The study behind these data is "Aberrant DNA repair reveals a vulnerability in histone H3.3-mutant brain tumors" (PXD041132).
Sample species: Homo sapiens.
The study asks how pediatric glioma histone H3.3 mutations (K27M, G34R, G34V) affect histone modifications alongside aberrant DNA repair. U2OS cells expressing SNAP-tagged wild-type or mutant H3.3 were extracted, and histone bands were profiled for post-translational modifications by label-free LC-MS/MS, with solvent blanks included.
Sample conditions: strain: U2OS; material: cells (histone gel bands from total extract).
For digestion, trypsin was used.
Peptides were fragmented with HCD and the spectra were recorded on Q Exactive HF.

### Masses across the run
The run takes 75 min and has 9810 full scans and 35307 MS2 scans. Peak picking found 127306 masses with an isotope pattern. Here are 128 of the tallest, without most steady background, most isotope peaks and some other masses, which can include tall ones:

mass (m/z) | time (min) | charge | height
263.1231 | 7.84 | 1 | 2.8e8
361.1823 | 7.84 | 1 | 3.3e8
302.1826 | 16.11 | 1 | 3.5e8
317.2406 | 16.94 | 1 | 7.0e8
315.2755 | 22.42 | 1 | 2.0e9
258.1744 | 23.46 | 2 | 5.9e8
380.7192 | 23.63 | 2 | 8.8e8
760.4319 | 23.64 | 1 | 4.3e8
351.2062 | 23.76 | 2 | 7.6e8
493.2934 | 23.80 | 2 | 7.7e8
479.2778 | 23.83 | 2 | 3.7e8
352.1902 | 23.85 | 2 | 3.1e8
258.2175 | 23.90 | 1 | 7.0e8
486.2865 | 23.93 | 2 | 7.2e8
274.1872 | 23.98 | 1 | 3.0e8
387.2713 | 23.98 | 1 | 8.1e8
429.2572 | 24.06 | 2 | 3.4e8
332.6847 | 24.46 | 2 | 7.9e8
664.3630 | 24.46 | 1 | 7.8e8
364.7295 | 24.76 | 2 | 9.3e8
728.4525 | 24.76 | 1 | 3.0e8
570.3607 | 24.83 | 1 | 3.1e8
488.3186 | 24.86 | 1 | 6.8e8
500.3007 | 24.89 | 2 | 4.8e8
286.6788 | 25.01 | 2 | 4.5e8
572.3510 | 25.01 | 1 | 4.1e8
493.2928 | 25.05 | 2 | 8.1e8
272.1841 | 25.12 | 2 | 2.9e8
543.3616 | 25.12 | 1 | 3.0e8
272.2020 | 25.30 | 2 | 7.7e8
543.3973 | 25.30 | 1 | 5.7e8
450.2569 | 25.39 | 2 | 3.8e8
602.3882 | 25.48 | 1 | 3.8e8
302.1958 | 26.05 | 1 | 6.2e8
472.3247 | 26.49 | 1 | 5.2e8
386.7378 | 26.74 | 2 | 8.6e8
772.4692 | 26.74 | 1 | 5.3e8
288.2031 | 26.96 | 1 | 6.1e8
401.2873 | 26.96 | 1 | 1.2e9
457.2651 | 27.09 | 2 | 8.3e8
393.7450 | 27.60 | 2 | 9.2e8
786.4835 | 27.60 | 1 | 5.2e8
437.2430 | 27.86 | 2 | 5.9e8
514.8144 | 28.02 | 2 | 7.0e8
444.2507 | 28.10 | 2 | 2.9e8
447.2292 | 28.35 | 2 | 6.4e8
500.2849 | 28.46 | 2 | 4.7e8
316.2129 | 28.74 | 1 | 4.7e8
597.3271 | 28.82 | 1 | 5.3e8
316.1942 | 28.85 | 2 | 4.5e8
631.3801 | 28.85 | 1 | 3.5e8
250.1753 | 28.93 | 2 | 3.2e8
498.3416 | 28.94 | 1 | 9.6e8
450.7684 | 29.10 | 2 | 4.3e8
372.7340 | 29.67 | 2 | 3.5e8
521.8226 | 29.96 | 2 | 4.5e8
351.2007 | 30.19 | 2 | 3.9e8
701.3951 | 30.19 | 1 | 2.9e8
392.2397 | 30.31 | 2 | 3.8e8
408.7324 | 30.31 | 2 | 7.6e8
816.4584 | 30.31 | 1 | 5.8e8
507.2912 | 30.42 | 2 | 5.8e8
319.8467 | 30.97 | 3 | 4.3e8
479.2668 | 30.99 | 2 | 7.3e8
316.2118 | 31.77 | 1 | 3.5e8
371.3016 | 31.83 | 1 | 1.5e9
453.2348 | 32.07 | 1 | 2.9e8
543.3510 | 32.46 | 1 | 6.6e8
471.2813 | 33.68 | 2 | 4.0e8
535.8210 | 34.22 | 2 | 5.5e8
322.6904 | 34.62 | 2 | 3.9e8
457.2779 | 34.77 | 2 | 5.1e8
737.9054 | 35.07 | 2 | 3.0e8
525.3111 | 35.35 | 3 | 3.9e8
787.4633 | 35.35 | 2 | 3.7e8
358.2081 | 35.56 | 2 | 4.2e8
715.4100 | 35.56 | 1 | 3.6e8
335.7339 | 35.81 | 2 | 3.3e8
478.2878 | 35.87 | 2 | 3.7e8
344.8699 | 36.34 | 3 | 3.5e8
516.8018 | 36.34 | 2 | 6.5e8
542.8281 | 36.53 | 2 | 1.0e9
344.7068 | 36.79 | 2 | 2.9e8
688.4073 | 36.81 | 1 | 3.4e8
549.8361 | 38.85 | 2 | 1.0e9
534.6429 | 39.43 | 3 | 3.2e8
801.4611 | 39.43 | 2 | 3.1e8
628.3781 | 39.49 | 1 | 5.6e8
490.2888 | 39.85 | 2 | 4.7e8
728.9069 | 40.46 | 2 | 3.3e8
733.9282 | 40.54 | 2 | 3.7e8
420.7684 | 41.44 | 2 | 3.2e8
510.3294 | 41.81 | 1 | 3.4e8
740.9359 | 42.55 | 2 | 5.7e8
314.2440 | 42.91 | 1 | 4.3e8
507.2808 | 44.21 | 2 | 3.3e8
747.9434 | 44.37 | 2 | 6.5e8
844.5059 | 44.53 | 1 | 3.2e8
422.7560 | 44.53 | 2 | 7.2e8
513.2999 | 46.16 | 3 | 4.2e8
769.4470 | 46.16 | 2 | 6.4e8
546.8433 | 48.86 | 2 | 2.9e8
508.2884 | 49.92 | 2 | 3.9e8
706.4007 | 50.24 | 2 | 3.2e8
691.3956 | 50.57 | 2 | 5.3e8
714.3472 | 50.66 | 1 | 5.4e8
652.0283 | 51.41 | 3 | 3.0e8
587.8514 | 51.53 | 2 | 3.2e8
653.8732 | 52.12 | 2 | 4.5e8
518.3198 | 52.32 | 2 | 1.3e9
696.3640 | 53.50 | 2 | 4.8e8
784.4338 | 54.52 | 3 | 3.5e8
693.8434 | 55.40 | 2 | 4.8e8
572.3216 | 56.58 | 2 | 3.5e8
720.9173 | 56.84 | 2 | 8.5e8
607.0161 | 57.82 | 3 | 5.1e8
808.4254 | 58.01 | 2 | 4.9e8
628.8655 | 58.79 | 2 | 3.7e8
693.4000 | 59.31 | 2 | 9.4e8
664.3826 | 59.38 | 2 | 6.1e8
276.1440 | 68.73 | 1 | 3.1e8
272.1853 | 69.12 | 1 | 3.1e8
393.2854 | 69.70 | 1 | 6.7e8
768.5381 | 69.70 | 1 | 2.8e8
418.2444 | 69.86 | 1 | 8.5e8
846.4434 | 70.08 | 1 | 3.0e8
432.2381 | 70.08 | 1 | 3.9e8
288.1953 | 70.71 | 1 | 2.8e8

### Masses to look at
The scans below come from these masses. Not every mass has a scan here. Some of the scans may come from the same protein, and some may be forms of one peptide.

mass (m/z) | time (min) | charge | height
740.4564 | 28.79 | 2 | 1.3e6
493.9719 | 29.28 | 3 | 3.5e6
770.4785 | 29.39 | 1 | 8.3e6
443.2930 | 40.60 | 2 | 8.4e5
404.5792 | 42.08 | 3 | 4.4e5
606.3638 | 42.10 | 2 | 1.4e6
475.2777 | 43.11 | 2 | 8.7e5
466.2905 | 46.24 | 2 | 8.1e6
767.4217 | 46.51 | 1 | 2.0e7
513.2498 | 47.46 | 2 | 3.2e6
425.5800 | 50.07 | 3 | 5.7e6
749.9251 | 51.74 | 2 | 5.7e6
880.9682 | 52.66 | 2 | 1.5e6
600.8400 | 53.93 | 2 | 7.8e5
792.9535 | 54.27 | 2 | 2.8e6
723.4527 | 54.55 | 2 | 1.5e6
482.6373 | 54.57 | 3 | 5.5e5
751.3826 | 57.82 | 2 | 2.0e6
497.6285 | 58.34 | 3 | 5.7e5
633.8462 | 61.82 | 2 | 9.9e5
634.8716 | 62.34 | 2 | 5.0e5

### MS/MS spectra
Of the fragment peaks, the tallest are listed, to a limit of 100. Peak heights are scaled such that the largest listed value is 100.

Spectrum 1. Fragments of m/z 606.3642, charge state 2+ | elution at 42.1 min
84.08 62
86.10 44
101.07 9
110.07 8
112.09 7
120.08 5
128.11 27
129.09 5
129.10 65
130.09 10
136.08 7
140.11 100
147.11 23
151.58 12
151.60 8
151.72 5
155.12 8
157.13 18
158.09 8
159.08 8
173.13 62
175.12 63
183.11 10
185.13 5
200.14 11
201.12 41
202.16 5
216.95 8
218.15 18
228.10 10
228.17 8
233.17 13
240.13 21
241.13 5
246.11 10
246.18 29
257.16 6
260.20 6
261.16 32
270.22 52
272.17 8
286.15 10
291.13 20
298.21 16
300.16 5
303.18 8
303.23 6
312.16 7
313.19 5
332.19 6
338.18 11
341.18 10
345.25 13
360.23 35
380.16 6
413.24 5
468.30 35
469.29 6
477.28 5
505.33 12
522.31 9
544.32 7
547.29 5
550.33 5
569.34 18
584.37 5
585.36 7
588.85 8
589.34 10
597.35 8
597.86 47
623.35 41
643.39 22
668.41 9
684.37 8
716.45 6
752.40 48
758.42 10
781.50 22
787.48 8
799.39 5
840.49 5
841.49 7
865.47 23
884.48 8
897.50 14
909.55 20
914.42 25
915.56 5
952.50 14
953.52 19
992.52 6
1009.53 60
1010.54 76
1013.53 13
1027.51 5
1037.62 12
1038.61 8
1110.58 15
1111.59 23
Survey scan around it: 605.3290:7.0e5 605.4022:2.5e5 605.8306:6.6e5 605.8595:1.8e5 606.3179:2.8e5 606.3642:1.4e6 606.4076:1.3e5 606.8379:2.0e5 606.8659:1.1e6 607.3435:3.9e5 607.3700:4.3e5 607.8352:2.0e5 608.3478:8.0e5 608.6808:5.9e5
Rank 1: K(+56.03)LRDVLQQR (prob. 0.85); alternatively another sequence or form (prob. 0.15)
Source protein: Heat shock protein 75 kDa, mitochondrial (TRAP1, Q12931)
Labelled peaks: 175.12 -> y1, 303.18 -> y2, 544.32 -> y4, 643.39 -> y5, 758.42 -> y6, 298.21 -> b2, 569.34 -> b4, 668.41 -> b5, 781.50 -> b6, 909.55 -> b7, 1037.62 -> b8, 158.09 -> y1-NH3, 286.15 -> y2-NH3, 157.13 -> a1, 270.22 -> a2, 597.86 -> precursor-NH3++, 86.10 -> imm L/I, 101.07 -> imm Q, 112.09 -> imm R-NH3

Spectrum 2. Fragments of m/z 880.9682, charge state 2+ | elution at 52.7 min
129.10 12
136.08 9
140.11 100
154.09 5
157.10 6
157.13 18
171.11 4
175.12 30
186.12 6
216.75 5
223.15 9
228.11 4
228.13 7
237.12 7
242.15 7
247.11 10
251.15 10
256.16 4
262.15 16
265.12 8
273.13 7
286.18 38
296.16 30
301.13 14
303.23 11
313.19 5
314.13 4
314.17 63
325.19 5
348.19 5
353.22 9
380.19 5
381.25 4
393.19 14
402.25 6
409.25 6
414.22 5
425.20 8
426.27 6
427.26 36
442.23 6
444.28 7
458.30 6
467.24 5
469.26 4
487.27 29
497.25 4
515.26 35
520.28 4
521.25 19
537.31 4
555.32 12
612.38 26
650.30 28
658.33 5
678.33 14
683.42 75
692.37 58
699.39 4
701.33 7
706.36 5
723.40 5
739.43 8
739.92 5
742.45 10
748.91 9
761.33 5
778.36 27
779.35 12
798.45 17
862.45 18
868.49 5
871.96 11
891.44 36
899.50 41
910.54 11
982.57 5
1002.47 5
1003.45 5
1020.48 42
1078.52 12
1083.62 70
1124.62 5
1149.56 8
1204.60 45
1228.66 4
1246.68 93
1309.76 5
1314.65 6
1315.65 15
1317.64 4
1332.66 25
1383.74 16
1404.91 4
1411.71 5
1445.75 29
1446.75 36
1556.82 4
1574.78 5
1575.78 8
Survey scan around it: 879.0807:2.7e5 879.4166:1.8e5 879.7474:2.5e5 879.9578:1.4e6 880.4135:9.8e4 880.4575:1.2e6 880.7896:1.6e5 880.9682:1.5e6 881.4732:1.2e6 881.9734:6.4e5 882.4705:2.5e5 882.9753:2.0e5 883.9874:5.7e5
Rank 1: YTLHYK(+56.03)TDAPLNIR (prob. 0.90)
Source protein: Heat shock protein 75 kDa, mitochondrial (TRAP1, Q12931)
Labelled peaks: 175.12 -> y1, 402.25 -> y3, 612.38 -> y5, 683.42 -> y6, 798.45 -> y7, 899.50 -> y8, 1083.62 -> y9, 1246.68 -> y10, 1383.74 -> y11, 692.37 -> y11++, 748.91 -> y12++, 265.12 -> b2, 515.26 -> b4, 678.33 -> b5, 862.45 -> b6, 1078.52 -> b8, 1149.56 -> b9, 1228.66 -> y10-H2O, 739.92 -> y12-H2O++, 247.11 -> b2-H2O, 497.25 -> b4-H2O, 237.12 -> a2, 487.27 -> a4, 871.96 -> precursor-H2O++, 325.19 -> internal-PLN, 414.22 -> internal-LHY, 136.08 -> imm Y

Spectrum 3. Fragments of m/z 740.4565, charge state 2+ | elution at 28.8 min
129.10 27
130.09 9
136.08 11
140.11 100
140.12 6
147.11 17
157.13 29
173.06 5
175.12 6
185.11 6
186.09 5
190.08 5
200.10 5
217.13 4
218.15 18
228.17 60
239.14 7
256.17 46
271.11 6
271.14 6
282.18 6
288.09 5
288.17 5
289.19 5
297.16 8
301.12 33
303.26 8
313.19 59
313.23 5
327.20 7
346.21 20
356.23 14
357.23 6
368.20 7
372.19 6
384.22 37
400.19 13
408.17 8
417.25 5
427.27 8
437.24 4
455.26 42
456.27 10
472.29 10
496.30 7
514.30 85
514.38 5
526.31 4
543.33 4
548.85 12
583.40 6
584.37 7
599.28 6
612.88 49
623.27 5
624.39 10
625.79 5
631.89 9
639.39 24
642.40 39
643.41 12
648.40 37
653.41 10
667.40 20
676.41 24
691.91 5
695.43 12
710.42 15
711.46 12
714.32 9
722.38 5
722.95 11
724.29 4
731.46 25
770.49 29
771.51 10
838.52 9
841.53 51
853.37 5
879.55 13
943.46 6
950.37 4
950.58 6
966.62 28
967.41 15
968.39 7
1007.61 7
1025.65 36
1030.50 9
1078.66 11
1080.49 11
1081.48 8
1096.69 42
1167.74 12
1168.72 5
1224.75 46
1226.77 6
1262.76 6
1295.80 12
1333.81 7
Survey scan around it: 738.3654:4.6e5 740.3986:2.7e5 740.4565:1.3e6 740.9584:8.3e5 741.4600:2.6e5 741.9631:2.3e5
Rank 1: K(+56.03)AGAAKPRKPAGAAK picked at isotope +2 (prob. 0.75); alternatively another sequence or form (prob. 0.25)
Source protein: Histone H1.3 (H1-3, P16402), if the peptide is right
Labelled peaks: 147.11 -> y1, 218.15 -> y2, 289.19 -> y3, 346.21 -> y4, 417.25 -> y5, 514.30 -> y6, 642.40 -> y7, 256.17 -> b2, 313.19 -> b3, 384.22 -> b4, 455.26 -> b5, 129.10 -> y1-H2O, 130.09 -> y1-NH3, 239.14 -> b2-NH3, 157.13 -> a1, 228.17 -> a2, 356.23 -> a4, 200.10 -> internal-AGA, 271.14 -> internal-AGAA, 297.16 -> internal-PAGA, 368.20 -> internal-PAGAA

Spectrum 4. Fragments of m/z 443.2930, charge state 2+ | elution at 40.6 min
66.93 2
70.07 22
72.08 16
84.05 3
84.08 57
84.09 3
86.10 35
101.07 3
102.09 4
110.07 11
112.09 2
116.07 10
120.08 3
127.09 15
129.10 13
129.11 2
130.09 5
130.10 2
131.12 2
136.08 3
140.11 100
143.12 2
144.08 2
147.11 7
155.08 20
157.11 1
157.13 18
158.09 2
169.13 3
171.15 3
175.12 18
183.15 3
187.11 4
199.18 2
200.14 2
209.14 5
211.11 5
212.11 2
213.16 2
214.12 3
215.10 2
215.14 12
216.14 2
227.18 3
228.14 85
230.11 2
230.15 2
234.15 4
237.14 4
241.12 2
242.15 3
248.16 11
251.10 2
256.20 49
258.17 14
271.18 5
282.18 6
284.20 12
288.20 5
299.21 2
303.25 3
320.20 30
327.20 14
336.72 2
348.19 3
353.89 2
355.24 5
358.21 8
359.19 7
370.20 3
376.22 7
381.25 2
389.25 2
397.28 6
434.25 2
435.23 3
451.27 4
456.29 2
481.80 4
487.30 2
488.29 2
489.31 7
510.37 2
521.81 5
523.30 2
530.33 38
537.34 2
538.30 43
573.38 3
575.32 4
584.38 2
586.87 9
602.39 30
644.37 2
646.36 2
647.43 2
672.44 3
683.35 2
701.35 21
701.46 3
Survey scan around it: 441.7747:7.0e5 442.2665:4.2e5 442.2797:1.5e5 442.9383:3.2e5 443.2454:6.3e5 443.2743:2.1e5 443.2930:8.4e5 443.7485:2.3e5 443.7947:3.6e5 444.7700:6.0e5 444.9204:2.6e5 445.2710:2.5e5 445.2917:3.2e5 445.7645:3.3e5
Rank 1: K(+56.03)VLIQTK (prob. 0.75); alternatively another sequence or form (prob. 0.25)
Source protein: Heat shock protein 75 kDa, mitochondrial (TRAP1, Q12931), if the peptide is right
Labelled peaks: 147.11 -> y1, 248.16 -> y2, 376.22 -> y3, 489.31 -> y4, 602.39 -> y5, 701.46 -> y6, 284.20 -> b2, 397.28 -> b3, 510.37 -> b4, 129.10 -> y1-H2O, 130.09 -> y1-NH3, 230.15 -> y2-H2O, 358.21 -> y3-H2O, 359.19 -> y3-NH3, 584.38 -> y5-H2O, 157.13 -> a1, 256.20 -> a2, 355.24 -> internal-LIQ, 72.08 -> imm V, 84.05 -> imm Q-NH3, 84.08 -> imm K-NH3, 86.10 -> imm L/I, 101.07 -> imm Q

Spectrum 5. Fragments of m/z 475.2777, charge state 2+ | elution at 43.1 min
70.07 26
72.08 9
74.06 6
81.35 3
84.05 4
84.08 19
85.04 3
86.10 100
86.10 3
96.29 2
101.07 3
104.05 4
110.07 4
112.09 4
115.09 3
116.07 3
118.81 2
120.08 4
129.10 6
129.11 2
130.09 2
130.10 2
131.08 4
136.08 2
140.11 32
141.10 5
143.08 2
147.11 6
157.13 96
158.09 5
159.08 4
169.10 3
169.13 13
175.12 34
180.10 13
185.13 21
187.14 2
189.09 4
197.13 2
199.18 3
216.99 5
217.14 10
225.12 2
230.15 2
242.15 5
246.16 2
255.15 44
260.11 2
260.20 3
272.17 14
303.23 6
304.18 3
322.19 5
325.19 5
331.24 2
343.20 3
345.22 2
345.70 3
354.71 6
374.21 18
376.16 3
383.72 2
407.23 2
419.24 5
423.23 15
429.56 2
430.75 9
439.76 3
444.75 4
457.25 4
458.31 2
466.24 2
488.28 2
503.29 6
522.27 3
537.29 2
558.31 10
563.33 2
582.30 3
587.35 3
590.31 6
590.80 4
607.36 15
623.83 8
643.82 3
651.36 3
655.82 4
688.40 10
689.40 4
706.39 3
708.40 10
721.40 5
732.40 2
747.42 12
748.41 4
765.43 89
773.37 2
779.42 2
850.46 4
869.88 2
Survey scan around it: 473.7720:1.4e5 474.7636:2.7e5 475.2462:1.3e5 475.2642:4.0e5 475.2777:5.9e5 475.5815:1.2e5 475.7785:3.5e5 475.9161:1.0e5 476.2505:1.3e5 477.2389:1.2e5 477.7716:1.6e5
Rank 1: ALGTK(+56.03)TFR (prob. 0.90)
Source protein: Actin-related protein 10 (ACTR10, Q9NZ32)
Labelled peaks: 175.12 -> y1, 322.19 -> y2, 423.23 -> y3, 607.36 -> y4, 304.18 -> y4++, 708.40 -> y5, 354.71 -> y5++, 765.43 -> y6, 439.76 -> y7++, 185.13 -> b2, 242.15 -> b3, 343.20 -> b4, 158.09 -> y1-NH3, 345.70 -> y5-H2O++, 747.42 -> y6-H2O, 748.41 -> y6-NH3, 374.21 -> y6-H2O++, 430.75 -> y7-H2O++, 325.19 -> b4-H2O, 157.13 -> a2, 131.08 -> internal-GT-CO, 159.08 -> internal-GT, 74.06 -> imm T, 86.10 -> imm L/I, 112.09 -> imm R-NH3, 120.08 -> imm F, 129.11 -> imm R

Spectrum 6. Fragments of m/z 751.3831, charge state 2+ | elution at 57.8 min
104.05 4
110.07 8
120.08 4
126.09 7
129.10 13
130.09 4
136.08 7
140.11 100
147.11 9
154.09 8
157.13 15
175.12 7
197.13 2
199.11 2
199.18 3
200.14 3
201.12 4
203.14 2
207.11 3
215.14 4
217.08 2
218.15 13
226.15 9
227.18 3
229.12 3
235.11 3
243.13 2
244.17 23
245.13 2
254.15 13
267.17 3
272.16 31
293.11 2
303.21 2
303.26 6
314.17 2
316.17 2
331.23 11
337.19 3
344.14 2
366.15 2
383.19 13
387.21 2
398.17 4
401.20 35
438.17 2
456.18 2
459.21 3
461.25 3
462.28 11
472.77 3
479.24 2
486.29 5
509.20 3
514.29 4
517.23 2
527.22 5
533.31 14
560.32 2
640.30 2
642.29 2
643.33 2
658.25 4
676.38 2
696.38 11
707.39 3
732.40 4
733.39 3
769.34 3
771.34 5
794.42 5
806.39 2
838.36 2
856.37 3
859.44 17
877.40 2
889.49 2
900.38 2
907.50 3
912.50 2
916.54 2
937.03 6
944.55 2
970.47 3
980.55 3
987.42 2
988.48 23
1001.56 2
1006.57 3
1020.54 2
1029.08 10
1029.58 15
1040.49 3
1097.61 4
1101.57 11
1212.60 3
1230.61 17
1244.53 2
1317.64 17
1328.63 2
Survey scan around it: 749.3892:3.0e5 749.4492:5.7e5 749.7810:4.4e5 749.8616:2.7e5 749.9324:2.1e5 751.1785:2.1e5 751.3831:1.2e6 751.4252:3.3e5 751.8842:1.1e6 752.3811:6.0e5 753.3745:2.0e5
Rank 1: K(+56.03)SEIEYYAMLAK (prob. 0.90)
Source protein: Large ribosomal subunit protein eL30 (RPL30, P62888)
Labelled peaks: 147.11 -> y1, 218.15 -> y2, 331.23 -> y3, 462.28 -> y4, 533.31 -> y5, 696.38 -> y6, 859.44 -> y7, 988.48 -> y8, 1101.57 -> y9, 1230.61 -> y10, 1317.64 -> y11, 272.16 -> b2, 401.20 -> b3, 514.29 -> b4, 643.33 -> b5, 806.39 -> b6, 1040.49 -> b8, 129.10 -> y1-H2O, 130.09 -> y1-NH3, 200.14 -> y2-H2O, 201.12 -> y2-NH3, 970.47 -> y8-H2O, 1212.60 -> y10-H2O, 254.15 -> b2-H2O, 383.19 -> b3-H2O, 157.13 -> a1, 244.17 -> a2, 486.29 -> a4, 207.11 -> internal-YA-CO, 215.14 -> internal-EI-CO, 217.08 -> internal-SE, 235.11 -> internal-YA, 243.13 -> internal-EI, 245.13 -> internal-ML, 293.11 -> internal-EY, 316.17 -> internal-AML, 366.15 -> internal-YAM, 387.21 -> internal-AMLA, 398.17 -> internal-YYA, 456.18 -> internal-EYY, 459.21 -> internal-SEIE, 479.24 -> internal-YAML, 527.22 -> internal-EYYA, 104.05 -> imm M, 136.08 -> imm Y

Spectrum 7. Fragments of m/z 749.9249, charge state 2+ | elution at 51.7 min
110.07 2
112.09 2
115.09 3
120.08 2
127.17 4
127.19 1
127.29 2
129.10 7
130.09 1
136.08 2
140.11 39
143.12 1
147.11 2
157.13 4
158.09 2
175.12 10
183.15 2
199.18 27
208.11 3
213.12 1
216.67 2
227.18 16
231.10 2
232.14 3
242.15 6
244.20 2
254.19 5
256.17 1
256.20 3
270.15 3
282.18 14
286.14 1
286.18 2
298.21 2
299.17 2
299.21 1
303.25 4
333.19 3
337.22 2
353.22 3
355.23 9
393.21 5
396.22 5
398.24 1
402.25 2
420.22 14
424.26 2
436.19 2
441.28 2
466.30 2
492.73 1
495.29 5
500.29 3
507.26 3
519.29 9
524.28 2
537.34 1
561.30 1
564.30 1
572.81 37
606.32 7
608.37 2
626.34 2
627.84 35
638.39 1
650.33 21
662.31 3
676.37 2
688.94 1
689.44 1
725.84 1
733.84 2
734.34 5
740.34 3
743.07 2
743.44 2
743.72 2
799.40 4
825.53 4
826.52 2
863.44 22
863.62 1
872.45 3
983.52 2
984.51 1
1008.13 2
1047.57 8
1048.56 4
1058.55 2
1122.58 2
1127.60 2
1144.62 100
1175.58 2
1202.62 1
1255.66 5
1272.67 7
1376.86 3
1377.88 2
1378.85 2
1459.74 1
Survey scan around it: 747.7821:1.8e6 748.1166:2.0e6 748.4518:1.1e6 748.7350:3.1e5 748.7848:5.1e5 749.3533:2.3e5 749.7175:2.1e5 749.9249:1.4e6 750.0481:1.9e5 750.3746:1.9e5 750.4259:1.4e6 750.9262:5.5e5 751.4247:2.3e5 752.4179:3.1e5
Rank 1: LLQPK(+56.03)NVMVSTGR (prob. 0.90)
Source protein: Tubulin gamma-2 chain (TUBG2, Q9NRH3) (or a close relative)
Labelled peaks: 175.12 -> y1, 232.14 -> y2, 333.19 -> y3, 420.22 -> y4, 519.29 -> y5, 650.33 -> y6, 863.44 -> y8, 1047.57 -> y9, 524.28 -> y9++, 1144.62 -> y10, 572.81 -> y10++, 1272.67 -> y11, 227.18 -> b2, 355.23 -> b3, 158.09 -> y1-NH3, 1127.60 -> y10-NH3, 564.30 -> y10-NH3++, 1255.66 -> y11-NH3, 627.84 -> y11-H2O++, 337.22 -> b3-H2O, 199.18 -> a2, 242.15 -> internal-LQ, 254.19 -> internal-PK(+56.03)-CO, 282.18 -> internal-PK(+56.03), 299.17 -> internal-K(+56.03)N, 396.22 -> internal-PK(+56.03)N, 398.24 -> internal-K(+56.03)NV, 495.29 -> internal-PK(+56.03)NV, 626.34 -> internal-PK(+56.03)NVM, 112.09 -> imm R-NH3

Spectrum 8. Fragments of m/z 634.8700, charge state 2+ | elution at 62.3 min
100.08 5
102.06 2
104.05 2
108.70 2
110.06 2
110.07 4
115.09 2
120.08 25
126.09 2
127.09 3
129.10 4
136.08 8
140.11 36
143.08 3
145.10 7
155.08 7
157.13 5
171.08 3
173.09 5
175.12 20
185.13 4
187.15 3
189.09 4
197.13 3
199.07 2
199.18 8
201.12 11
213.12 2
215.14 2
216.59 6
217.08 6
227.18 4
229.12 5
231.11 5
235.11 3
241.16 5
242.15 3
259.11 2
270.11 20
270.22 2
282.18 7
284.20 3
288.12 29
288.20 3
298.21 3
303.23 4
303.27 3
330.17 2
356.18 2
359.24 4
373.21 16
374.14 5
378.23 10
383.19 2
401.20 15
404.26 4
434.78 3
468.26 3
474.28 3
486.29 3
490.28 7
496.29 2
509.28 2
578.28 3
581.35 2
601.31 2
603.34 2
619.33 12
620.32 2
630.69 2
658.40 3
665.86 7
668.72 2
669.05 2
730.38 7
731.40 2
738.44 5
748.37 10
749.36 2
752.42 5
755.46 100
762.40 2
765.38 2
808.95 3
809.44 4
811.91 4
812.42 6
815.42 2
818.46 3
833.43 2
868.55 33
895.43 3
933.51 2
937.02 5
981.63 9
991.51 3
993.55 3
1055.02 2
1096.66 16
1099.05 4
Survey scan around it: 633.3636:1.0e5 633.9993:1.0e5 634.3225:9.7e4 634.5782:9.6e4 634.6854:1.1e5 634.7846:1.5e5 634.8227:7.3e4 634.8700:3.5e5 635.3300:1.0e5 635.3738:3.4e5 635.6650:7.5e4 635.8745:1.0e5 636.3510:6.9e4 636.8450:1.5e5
Rank 1: ATDILPK(+56.03)WLR (prob. 0.90)
Source protein: Heat shock protein 75 kDa, mitochondrial (TRAP1, Q12931)
Labelled peaks: 175.12 -> y1, 288.20 -> y2, 474.28 -> y3, 658.40 -> y4, 755.46 -> y5, 378.23 -> y5++, 868.55 -> y6, 434.78 -> y6++, 981.63 -> y7, 1096.66 -> y8, 173.09 -> b2, 288.12 -> b3, 401.20 -> b4, 738.44 -> y5-NH3, 155.08 -> b2-H2O, 270.11 -> b3-H2O, 383.19 -> b4-H2O, 145.10 -> a2, 373.21 -> a4, 189.09 -> internal-TD-CO, 199.07 -> internal-TD-H2O, 199.18 -> internal-IL-CO, 201.12 -> internal-DI-CO, 217.08 -> internal-TD, 227.18 -> internal-IL, 229.12 -> internal-DI, 282.18 -> internal-PK(+56.03), 330.17 -> internal-TDI, 468.26 -> internal-PK(+56.03)W, 581.35 -> internal-LPK(+56.03)W

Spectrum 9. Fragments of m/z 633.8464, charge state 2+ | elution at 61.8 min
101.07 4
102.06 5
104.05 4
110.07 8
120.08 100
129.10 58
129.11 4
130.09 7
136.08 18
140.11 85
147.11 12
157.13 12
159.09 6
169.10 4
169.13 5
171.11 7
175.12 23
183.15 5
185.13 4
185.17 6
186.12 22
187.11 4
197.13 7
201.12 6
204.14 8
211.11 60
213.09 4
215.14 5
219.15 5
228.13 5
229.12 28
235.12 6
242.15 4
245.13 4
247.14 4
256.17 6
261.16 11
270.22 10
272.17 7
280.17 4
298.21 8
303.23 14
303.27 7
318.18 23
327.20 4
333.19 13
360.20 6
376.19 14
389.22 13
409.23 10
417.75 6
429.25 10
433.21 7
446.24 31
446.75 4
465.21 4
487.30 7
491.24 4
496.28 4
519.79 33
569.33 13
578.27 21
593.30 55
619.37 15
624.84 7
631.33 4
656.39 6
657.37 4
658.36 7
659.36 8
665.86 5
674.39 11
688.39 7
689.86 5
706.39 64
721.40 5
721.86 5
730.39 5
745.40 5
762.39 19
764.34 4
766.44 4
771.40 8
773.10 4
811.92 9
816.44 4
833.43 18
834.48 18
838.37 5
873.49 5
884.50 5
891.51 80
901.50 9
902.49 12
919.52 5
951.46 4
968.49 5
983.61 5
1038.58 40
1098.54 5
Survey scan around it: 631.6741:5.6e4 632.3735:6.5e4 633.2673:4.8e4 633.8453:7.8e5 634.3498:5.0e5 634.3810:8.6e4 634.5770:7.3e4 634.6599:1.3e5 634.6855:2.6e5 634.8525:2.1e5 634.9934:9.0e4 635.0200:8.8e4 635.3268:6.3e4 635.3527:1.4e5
Rank 1: (+42.01)-SVFGKLFGAGGGK (prob. 0.99)
Source protein: Charged multivesicular body protein 4b (CHMP4B, Q9H444)
Labelled peaks: 147.11 -> y1, 204.14 -> y2, 261.16 -> y3, 318.18 -> y4, 389.22 -> y5, 593.30 -> y7, 706.39 -> y8, 834.48 -> y9, 417.75 -> y9++, 891.51 -> y10, 1038.58 -> y11, 519.79 -> y11++, 569.33 -> y12++, 229.12 -> b2, 376.19 -> b3, 433.21 -> b4, 674.39 -> b6, 129.10 -> y1-H2O, 130.09 -> y1-NH3, 186.12 -> y2-H2O, 187.11 -> y2-NH3, 409.23 -> y9-NH3++, 211.11 -> b2-H2O, 656.39 -> b6-H2O, 657.37 -> b6-NH3, 102.06 -> a1, 201.12 -> a2, 624.84 -> precursor-H2O++, 219.15 -> internal-VF-CO, 247.14 -> internal-VF, 333.19 -> internal-FGK, 120.08 -> imm F

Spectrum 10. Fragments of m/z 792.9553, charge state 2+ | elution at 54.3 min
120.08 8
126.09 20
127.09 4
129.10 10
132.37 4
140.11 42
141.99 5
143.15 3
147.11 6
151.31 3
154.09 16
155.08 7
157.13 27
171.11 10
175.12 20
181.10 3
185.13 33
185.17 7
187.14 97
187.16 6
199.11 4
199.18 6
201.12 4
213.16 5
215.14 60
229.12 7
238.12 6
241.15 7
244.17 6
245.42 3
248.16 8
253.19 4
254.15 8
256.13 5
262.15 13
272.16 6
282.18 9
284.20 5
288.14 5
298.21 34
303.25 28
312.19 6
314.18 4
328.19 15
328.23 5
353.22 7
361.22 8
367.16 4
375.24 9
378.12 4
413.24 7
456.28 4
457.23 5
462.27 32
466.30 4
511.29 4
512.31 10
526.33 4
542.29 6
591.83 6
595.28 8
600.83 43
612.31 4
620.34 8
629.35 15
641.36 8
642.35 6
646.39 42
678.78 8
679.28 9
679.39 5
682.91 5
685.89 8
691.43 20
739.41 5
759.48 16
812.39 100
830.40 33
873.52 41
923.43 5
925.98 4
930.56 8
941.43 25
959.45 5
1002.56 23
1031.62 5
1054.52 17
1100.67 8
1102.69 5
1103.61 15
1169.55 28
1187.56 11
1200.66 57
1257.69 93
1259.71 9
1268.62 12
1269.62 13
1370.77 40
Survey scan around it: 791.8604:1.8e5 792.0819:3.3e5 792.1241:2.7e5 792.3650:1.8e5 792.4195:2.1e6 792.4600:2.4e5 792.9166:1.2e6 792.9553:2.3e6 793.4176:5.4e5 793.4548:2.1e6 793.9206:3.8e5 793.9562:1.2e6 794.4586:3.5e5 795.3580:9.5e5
Rank 1: TILGPTENIK(+56.03)SISR (prob. 0.90)
Source protein: Mitochondrial-processing peptidase subunit beta (PMPCB, O75439)
Labelled peaks: 175.12 -> y1, 262.15 -> y2, 375.24 -> y3, 462.27 -> y4, 646.39 -> y5, 759.48 -> y6, 873.52 -> y7, 1002.56 -> y8, 1103.61 -> y9, 1200.66 -> y10, 600.83 -> y10++, 1257.69 -> y11, 629.35 -> y11++, 1370.77 -> y12, 685.89 -> y12++, 215.14 -> b2, 328.23 -> b3, 591.83 -> y10-H2O++, 620.34 -> y11-H2O++, 187.14 -> a2, 127.09 -> internal-GP-CO, 155.08 -> internal-GP, 171.11 -> internal-LG, 181.10 -> internal-PT-H2O, 199.11 -> internal-PT, 201.12 -> internal-SI, 238.12 -> internal-GPT-H2O, 244.17 -> internal-K(+56.03)S-CO, 254.15 -> internal-K(+56.03)S-H2O, 256.13 -> internal-GPT, 272.16 -> internal-K(+56.03)S, 284.20 -> internal-ILG, 298.21 -> internal-IK(+56.03), 739.41 -> internal-PTENIK(+56.03)

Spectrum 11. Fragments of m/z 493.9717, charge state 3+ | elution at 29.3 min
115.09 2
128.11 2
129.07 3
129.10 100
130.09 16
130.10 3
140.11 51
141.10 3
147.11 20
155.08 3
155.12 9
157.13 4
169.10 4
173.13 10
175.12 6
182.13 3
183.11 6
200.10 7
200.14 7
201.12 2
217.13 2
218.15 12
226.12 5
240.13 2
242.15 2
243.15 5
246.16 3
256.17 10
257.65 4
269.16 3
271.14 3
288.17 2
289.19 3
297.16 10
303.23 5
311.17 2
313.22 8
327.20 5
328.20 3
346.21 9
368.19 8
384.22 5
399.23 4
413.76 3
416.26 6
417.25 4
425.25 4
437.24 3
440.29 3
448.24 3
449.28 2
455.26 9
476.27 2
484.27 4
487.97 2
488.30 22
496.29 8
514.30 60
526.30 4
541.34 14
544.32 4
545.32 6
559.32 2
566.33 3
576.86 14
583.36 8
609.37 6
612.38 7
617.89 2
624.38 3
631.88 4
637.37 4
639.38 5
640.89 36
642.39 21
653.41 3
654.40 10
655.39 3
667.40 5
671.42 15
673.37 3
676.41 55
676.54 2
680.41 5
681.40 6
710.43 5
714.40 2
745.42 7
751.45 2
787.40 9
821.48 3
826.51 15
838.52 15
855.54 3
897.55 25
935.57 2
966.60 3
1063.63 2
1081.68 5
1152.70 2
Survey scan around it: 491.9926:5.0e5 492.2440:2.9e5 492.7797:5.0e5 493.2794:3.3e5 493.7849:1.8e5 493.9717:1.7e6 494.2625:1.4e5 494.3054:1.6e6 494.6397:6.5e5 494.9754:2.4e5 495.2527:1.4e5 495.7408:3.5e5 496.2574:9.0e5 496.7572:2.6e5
Rank 1: KAGAAK(+56.03)PRKPAGAAK picked at isotope +2 (prob. 0.70); alternatively another sequence or form (prob. 0.30)
Source protein: Histone H1.3 (H1-3, P16402), if the peptide is right
Labelled peaks: 147.11 -> y1, 218.15 -> y2, 289.19 -> y3, 346.21 -> y4, 417.25 -> y5, 514.30 -> y6, 257.65 -> y6++, 642.39 -> y7, 200.14 -> b2, 328.20 -> b4, 399.23 -> b5, 583.36 -> b6, 680.41 -> b7, 129.10 -> y1-H2O, 130.09 -> y1-NH3, 201.12 -> y2-NH3, 182.13 -> b2-H2O, 183.11 -> b2-NH3, 240.13 -> b3-NH3, 311.17 -> b4-NH3, 566.33 -> b6-NH3, 200.10 -> internal-AGA, 226.12 -> internal-PAG, 271.14 -> internal-AGAA, 297.16 -> internal-PAGA, 327.20 -> internal-AAK(+56.03), 368.19 -> internal-PAGAA

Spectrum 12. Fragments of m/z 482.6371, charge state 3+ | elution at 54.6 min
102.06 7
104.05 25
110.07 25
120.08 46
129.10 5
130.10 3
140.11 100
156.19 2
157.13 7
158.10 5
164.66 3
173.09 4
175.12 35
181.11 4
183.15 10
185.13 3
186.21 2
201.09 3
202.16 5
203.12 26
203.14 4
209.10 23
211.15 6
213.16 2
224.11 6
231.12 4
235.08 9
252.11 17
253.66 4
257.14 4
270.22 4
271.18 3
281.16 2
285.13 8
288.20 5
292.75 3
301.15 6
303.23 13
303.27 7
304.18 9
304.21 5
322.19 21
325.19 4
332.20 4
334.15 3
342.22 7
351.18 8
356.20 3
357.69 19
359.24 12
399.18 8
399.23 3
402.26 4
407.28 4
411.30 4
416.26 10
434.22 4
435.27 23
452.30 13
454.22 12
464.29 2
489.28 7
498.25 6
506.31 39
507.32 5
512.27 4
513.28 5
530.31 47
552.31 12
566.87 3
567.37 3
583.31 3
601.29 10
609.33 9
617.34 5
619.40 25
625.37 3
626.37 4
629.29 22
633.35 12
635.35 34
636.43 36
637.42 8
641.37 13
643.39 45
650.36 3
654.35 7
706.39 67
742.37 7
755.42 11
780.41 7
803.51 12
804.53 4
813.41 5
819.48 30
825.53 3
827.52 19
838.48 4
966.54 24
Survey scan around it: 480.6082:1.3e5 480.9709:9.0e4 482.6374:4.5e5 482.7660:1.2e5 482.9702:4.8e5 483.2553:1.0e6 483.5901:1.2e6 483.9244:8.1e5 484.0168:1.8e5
Rank 1: HALIK(+56.03)K(+56.03)LNQLR (prob. 0.90)
Source protein: Heat shock protein 75 kDa, mitochondrial (TRAP1, Q12931)
Labelled peaks: 175.12 -> y1, 288.20 -> y2, 416.26 -> y3, 530.31 -> y4, 643.39 -> y5, 827.52 -> y6, 209.10 -> b2, 322.19 -> b3, 435.27 -> b4, 619.40 -> b5, 803.51 -> b6, 402.26 -> b6++, 271.18 -> y2-NH3, 399.23 -> y3-NH3, 513.28 -> y4-NH3, 626.37 -> y5-NH3, 304.18 -> b3-H2O, 181.11 -> a2, 407.28 -> a4, 356.20 -> internal-LNQ, 411.30 -> internal-LIK(+56.03), 110.07 -> imm H

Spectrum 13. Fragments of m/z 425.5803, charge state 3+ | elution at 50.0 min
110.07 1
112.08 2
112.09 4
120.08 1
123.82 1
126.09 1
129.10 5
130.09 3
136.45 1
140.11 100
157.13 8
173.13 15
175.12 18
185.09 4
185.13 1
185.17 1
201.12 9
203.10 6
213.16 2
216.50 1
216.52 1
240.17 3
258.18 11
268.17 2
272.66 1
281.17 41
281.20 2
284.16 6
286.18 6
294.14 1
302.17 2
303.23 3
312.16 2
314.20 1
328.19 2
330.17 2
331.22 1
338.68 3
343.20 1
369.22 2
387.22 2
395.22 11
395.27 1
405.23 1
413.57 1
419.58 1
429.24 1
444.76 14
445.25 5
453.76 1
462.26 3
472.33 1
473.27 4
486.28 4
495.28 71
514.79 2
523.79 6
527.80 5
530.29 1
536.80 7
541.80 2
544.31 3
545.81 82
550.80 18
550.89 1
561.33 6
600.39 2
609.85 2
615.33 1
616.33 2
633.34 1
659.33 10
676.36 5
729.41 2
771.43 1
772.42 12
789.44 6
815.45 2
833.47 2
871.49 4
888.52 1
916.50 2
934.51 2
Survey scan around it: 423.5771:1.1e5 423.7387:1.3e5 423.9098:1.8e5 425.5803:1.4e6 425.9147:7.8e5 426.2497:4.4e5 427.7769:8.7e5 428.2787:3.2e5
Rank 1: K(+56.03)TTVLDVMRR (prob. 0.75); alternatively (+56.03)-KTTVLDVMRR (prob. 0.15)
Source protein: Tubulin gamma-2 chain (TUBG2, Q9NRH3) (or a close relative)
Labelled peaks, taking the likeliest candidate: 175.12 -> y1, 331.22 -> y2, 462.26 -> y3, 561.33 -> y4, 281.17 -> y4++, 676.36 -> y5, 338.68 -> y5++, 789.44 -> y6, 395.22 -> y6++, 888.52 -> y7, 444.76 -> y7++, 495.28 -> y8++, 545.81 -> y9++, 286.18 -> b2, 387.22 -> b3, 544.31 -> y4-NH3, 272.66 -> y4-NH3++, 659.33 -> y5-NH3, 330.17 -> y5-NH3++, 771.43 -> y6-H2O, 772.42 -> y6-NH3, 871.49 -> y7-NH3, 486.28 -> y8-H2O++, 536.80 -> y9-H2O++, 268.17 -> b2-H2O, 369.22 -> b3-H2O, 541.80 -> b9-H2O++, 157.13 -> a1, 258.18 -> a2, 419.58 -> precursor-H2O+++, 173.13 -> internal-TV-CO, 185.09 -> internal-TT-H2O, 185.17 -> internal-VL-CO, 201.12 -> internal-TV, 203.10 -> internal-TT, 213.16 -> internal-VL, 284.16 -> internal-TTV-H2O, 302.17 -> internal-TTV, 328.19 -> internal-VLD, 429.24 -> internal-TVLD, 112.09 -> imm R-NH3

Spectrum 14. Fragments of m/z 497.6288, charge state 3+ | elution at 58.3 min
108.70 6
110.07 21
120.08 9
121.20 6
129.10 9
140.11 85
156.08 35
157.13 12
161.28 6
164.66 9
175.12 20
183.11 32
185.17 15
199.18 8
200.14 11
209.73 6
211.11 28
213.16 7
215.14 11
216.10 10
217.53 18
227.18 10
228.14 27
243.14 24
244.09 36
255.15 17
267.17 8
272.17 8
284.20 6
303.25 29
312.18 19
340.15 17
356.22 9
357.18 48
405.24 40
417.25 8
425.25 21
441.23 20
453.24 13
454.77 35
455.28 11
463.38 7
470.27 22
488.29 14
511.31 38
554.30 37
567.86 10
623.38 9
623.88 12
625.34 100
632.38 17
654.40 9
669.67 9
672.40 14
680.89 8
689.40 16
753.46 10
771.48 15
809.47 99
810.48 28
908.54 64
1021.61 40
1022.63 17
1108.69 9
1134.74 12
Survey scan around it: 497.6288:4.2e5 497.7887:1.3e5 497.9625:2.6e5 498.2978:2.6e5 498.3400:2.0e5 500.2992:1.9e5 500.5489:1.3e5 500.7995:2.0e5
Rank 1: LNELLVK(+56.03)ALERH (prob. 0.90)
Source protein: Heat shock protein 75 kDa, mitochondrial (TRAP1, Q12931)
Labelled peaks: 156.08 -> y1, 312.18 -> y2, 441.23 -> y3, 554.30 -> y4, 625.34 -> y5, 809.47 -> y6, 405.24 -> y6++, 908.54 -> y7, 454.77 -> y7++, 1021.61 -> y8, 511.31 -> y8++, 567.86 -> y9++, 632.38 -> y10++, 689.40 -> y11++, 228.14 -> b2, 357.18 -> b3, 470.27 -> b4, 623.38 -> y10-H2O++, 680.89 -> y11-NH3++, 211.11 -> b2-NH3, 340.15 -> b3-NH3, 453.24 -> b4-NH3, 200.14 -> a2, 185.17 -> internal-LV-CO, 199.18 -> internal-LL-CO, 213.16 -> internal-LV, 215.14 -> internal-EL-CO, 216.10 -> internal-NE-CO, 227.18 -> internal-LL, 243.14 -> internal-EL, 244.09 -> internal-NE, 284.20 -> internal-VK(+56.03), 356.22 -> internal-ELL, 110.07 -> imm H, 623.88 -> y10-H2O++ iso1

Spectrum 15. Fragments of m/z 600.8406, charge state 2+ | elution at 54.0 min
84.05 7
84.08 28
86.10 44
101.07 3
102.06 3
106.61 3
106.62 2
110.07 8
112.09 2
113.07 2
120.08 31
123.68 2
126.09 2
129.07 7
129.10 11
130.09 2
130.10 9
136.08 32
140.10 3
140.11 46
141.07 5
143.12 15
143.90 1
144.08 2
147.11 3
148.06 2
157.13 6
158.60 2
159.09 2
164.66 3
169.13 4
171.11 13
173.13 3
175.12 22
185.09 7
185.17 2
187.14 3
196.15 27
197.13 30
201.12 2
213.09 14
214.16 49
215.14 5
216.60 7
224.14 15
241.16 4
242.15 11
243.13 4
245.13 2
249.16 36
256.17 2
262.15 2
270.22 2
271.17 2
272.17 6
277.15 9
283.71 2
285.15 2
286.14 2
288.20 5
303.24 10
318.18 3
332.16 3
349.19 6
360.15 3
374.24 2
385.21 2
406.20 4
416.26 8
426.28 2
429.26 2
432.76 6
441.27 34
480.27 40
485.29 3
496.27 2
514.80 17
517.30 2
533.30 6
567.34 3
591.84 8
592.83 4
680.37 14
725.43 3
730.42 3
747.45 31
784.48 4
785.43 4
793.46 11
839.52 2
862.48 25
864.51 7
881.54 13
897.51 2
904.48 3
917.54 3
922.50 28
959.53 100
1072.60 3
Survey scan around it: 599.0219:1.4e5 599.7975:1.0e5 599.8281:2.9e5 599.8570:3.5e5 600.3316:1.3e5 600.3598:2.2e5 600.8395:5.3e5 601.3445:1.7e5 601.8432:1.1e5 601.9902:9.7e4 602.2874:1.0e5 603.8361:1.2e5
Rank 1: QLPDFK(+56.03)QIR (prob. 0.90)
Source protein: Mitochondrial-processing peptidase subunit beta (PMPCB, O75439)
Labelled peaks: 175.12 -> y1, 288.20 -> y2, 416.26 -> y3, 747.45 -> y5, 862.48 -> y6, 959.53 -> y7, 480.27 -> y7++, 242.15 -> b2, 785.43 -> b6, 730.42 -> y5-NH3, 224.14 -> b2-H2O, 101.07 -> a1, 214.16 -> a2, 591.84 -> precursor-H2O++, 185.09 -> internal-PD-CO, 213.09 -> internal-PD, 84.05 -> imm Q-NH3, 86.10 -> imm L/I, 112.09 -> imm R-NH3, 120.08 -> imm F

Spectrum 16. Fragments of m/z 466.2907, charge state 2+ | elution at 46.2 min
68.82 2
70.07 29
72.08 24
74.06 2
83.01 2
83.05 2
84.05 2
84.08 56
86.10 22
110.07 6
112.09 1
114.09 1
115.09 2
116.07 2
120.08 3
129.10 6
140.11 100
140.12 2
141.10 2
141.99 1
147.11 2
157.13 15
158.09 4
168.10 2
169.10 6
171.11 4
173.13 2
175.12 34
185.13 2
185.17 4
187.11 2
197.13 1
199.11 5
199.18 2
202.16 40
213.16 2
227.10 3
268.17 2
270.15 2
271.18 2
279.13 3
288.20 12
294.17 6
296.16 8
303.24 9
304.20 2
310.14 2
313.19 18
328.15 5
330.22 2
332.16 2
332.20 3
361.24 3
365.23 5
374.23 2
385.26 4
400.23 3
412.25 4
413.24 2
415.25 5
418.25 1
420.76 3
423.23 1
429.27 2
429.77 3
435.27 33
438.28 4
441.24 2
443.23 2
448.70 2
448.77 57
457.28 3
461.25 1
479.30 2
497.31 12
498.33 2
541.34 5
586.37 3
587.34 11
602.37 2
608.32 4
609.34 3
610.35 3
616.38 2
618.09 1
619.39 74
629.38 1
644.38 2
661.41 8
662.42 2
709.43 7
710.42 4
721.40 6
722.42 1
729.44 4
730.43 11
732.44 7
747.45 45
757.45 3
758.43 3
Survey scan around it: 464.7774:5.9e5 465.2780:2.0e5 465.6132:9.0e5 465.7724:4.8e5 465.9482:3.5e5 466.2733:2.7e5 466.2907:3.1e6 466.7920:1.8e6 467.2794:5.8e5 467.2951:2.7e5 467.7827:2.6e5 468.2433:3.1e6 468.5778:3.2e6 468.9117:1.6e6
Rank 1: (+56.03)-KGAK(+56.03)FLR (prob. 0.85); alternatively K(+56.03)GAK(+56.03)FLR (prob. 0.05)
Source protein: Protein NDNF (NDNF, Q8TB73)
Labelled peaks, taking the likeliest candidate: 175.12 -> y1, 288.20 -> y2, 435.27 -> y3, 619.39 -> y4, 747.45 -> y6, 374.23 -> y6++, 185.13 -> b1, 313.19 -> b3, 497.31 -> b4, 644.38 -> b5, 158.09 -> y1-NH3, 271.18 -> y2-NH3, 418.25 -> y3-NH3, 602.37 -> y4-NH3, 730.43 -> y6-NH3, 296.16 -> b3-NH3, 479.30 -> b4-H2O, 157.13 -> a1, 616.38 -> a5, 457.28 -> precursor-H2O++, 84.08 -> imm K-NH3, 86.10 -> imm L/I, 112.09 -> imm R-NH3, 120.08 -> imm F

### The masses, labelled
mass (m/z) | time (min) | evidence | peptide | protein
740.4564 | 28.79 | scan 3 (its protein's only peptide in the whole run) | K(+56.03)AGAAKPRKPAGAAK picked at isotope +2 (uncertain) | H1-3, if the peptide is right (rests on one peptide)
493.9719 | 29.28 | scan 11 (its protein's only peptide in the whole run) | KAGAAK(+56.03)PRKPAGAAK picked at isotope +2 (uncertain) | H1-3, if the peptide is right (rests on one peptide)
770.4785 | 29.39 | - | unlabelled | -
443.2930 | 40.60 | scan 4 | K(+56.03)VLIQTK (uncertain) | TRAP1, if the peptide is right
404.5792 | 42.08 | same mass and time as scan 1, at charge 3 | K(+56.03)LRDVLQQR | TRAP1
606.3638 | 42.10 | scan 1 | K(+56.03)LRDVLQQR | TRAP1
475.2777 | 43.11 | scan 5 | ALGTK(+56.03)TFR | ACTR10
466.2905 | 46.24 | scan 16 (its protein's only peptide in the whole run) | (+56.03)-KGAK(+56.03)FLR (site uncertain) | NDNF (rests on one peptide)
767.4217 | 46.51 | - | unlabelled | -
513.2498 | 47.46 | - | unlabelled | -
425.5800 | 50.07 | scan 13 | K(+56.03)TTVLDVMRR (site uncertain) | TUBG2 (or a close relative)
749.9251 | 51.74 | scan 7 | LLQPK(+56.03)NVMVSTGR | TUBG2 (or a close relative)
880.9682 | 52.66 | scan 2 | YTLHYK(+56.03)TDAPLNIR | TRAP1
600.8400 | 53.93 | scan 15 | QLPDFK(+56.03)QIR | PMPCB
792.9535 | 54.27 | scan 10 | TILGPTENIK(+56.03)SISR | PMPCB
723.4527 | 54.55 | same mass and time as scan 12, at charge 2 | HALIK(+56.03)K(+56.03)LNQLR | TRAP1
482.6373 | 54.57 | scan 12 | HALIK(+56.03)K(+56.03)LNQLR | TRAP1
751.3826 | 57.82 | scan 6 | K(+56.03)SEIEYYAMLAK | RPL30
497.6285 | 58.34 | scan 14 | LNELLVK(+56.03)ALERH | TRAP1
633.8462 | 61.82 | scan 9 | (+42.01)-SVFGKLFGAGGGK | CHMP4B
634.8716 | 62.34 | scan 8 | ATDILPK(+56.03)WLR | TRAP1

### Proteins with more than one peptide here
- Scans 1, 2, 8, 12 and 14: 5 peptides of Heat shock protein 75 kDa, mitochondrial (TRAP1, Q12931). These scans cover residues 327-340, 376-385, 413-421, 648-658 and 693-704 of its 704 residues. Scan 4 may belong here too.
- Scans 7 and 13: 2 peptides of Tubulin gamma-2 chain (TUBG2, Q9NRH3). These scans cover residues 287-309 of its 451 residues. Each could also come from a close relative.
- Scans 10 and 15: 2 peptides of Mitochondrial-processing peptidase subunit beta (PMPCB, O75439). These scans cover residues 210-223 and 473-481 of its 489 residues.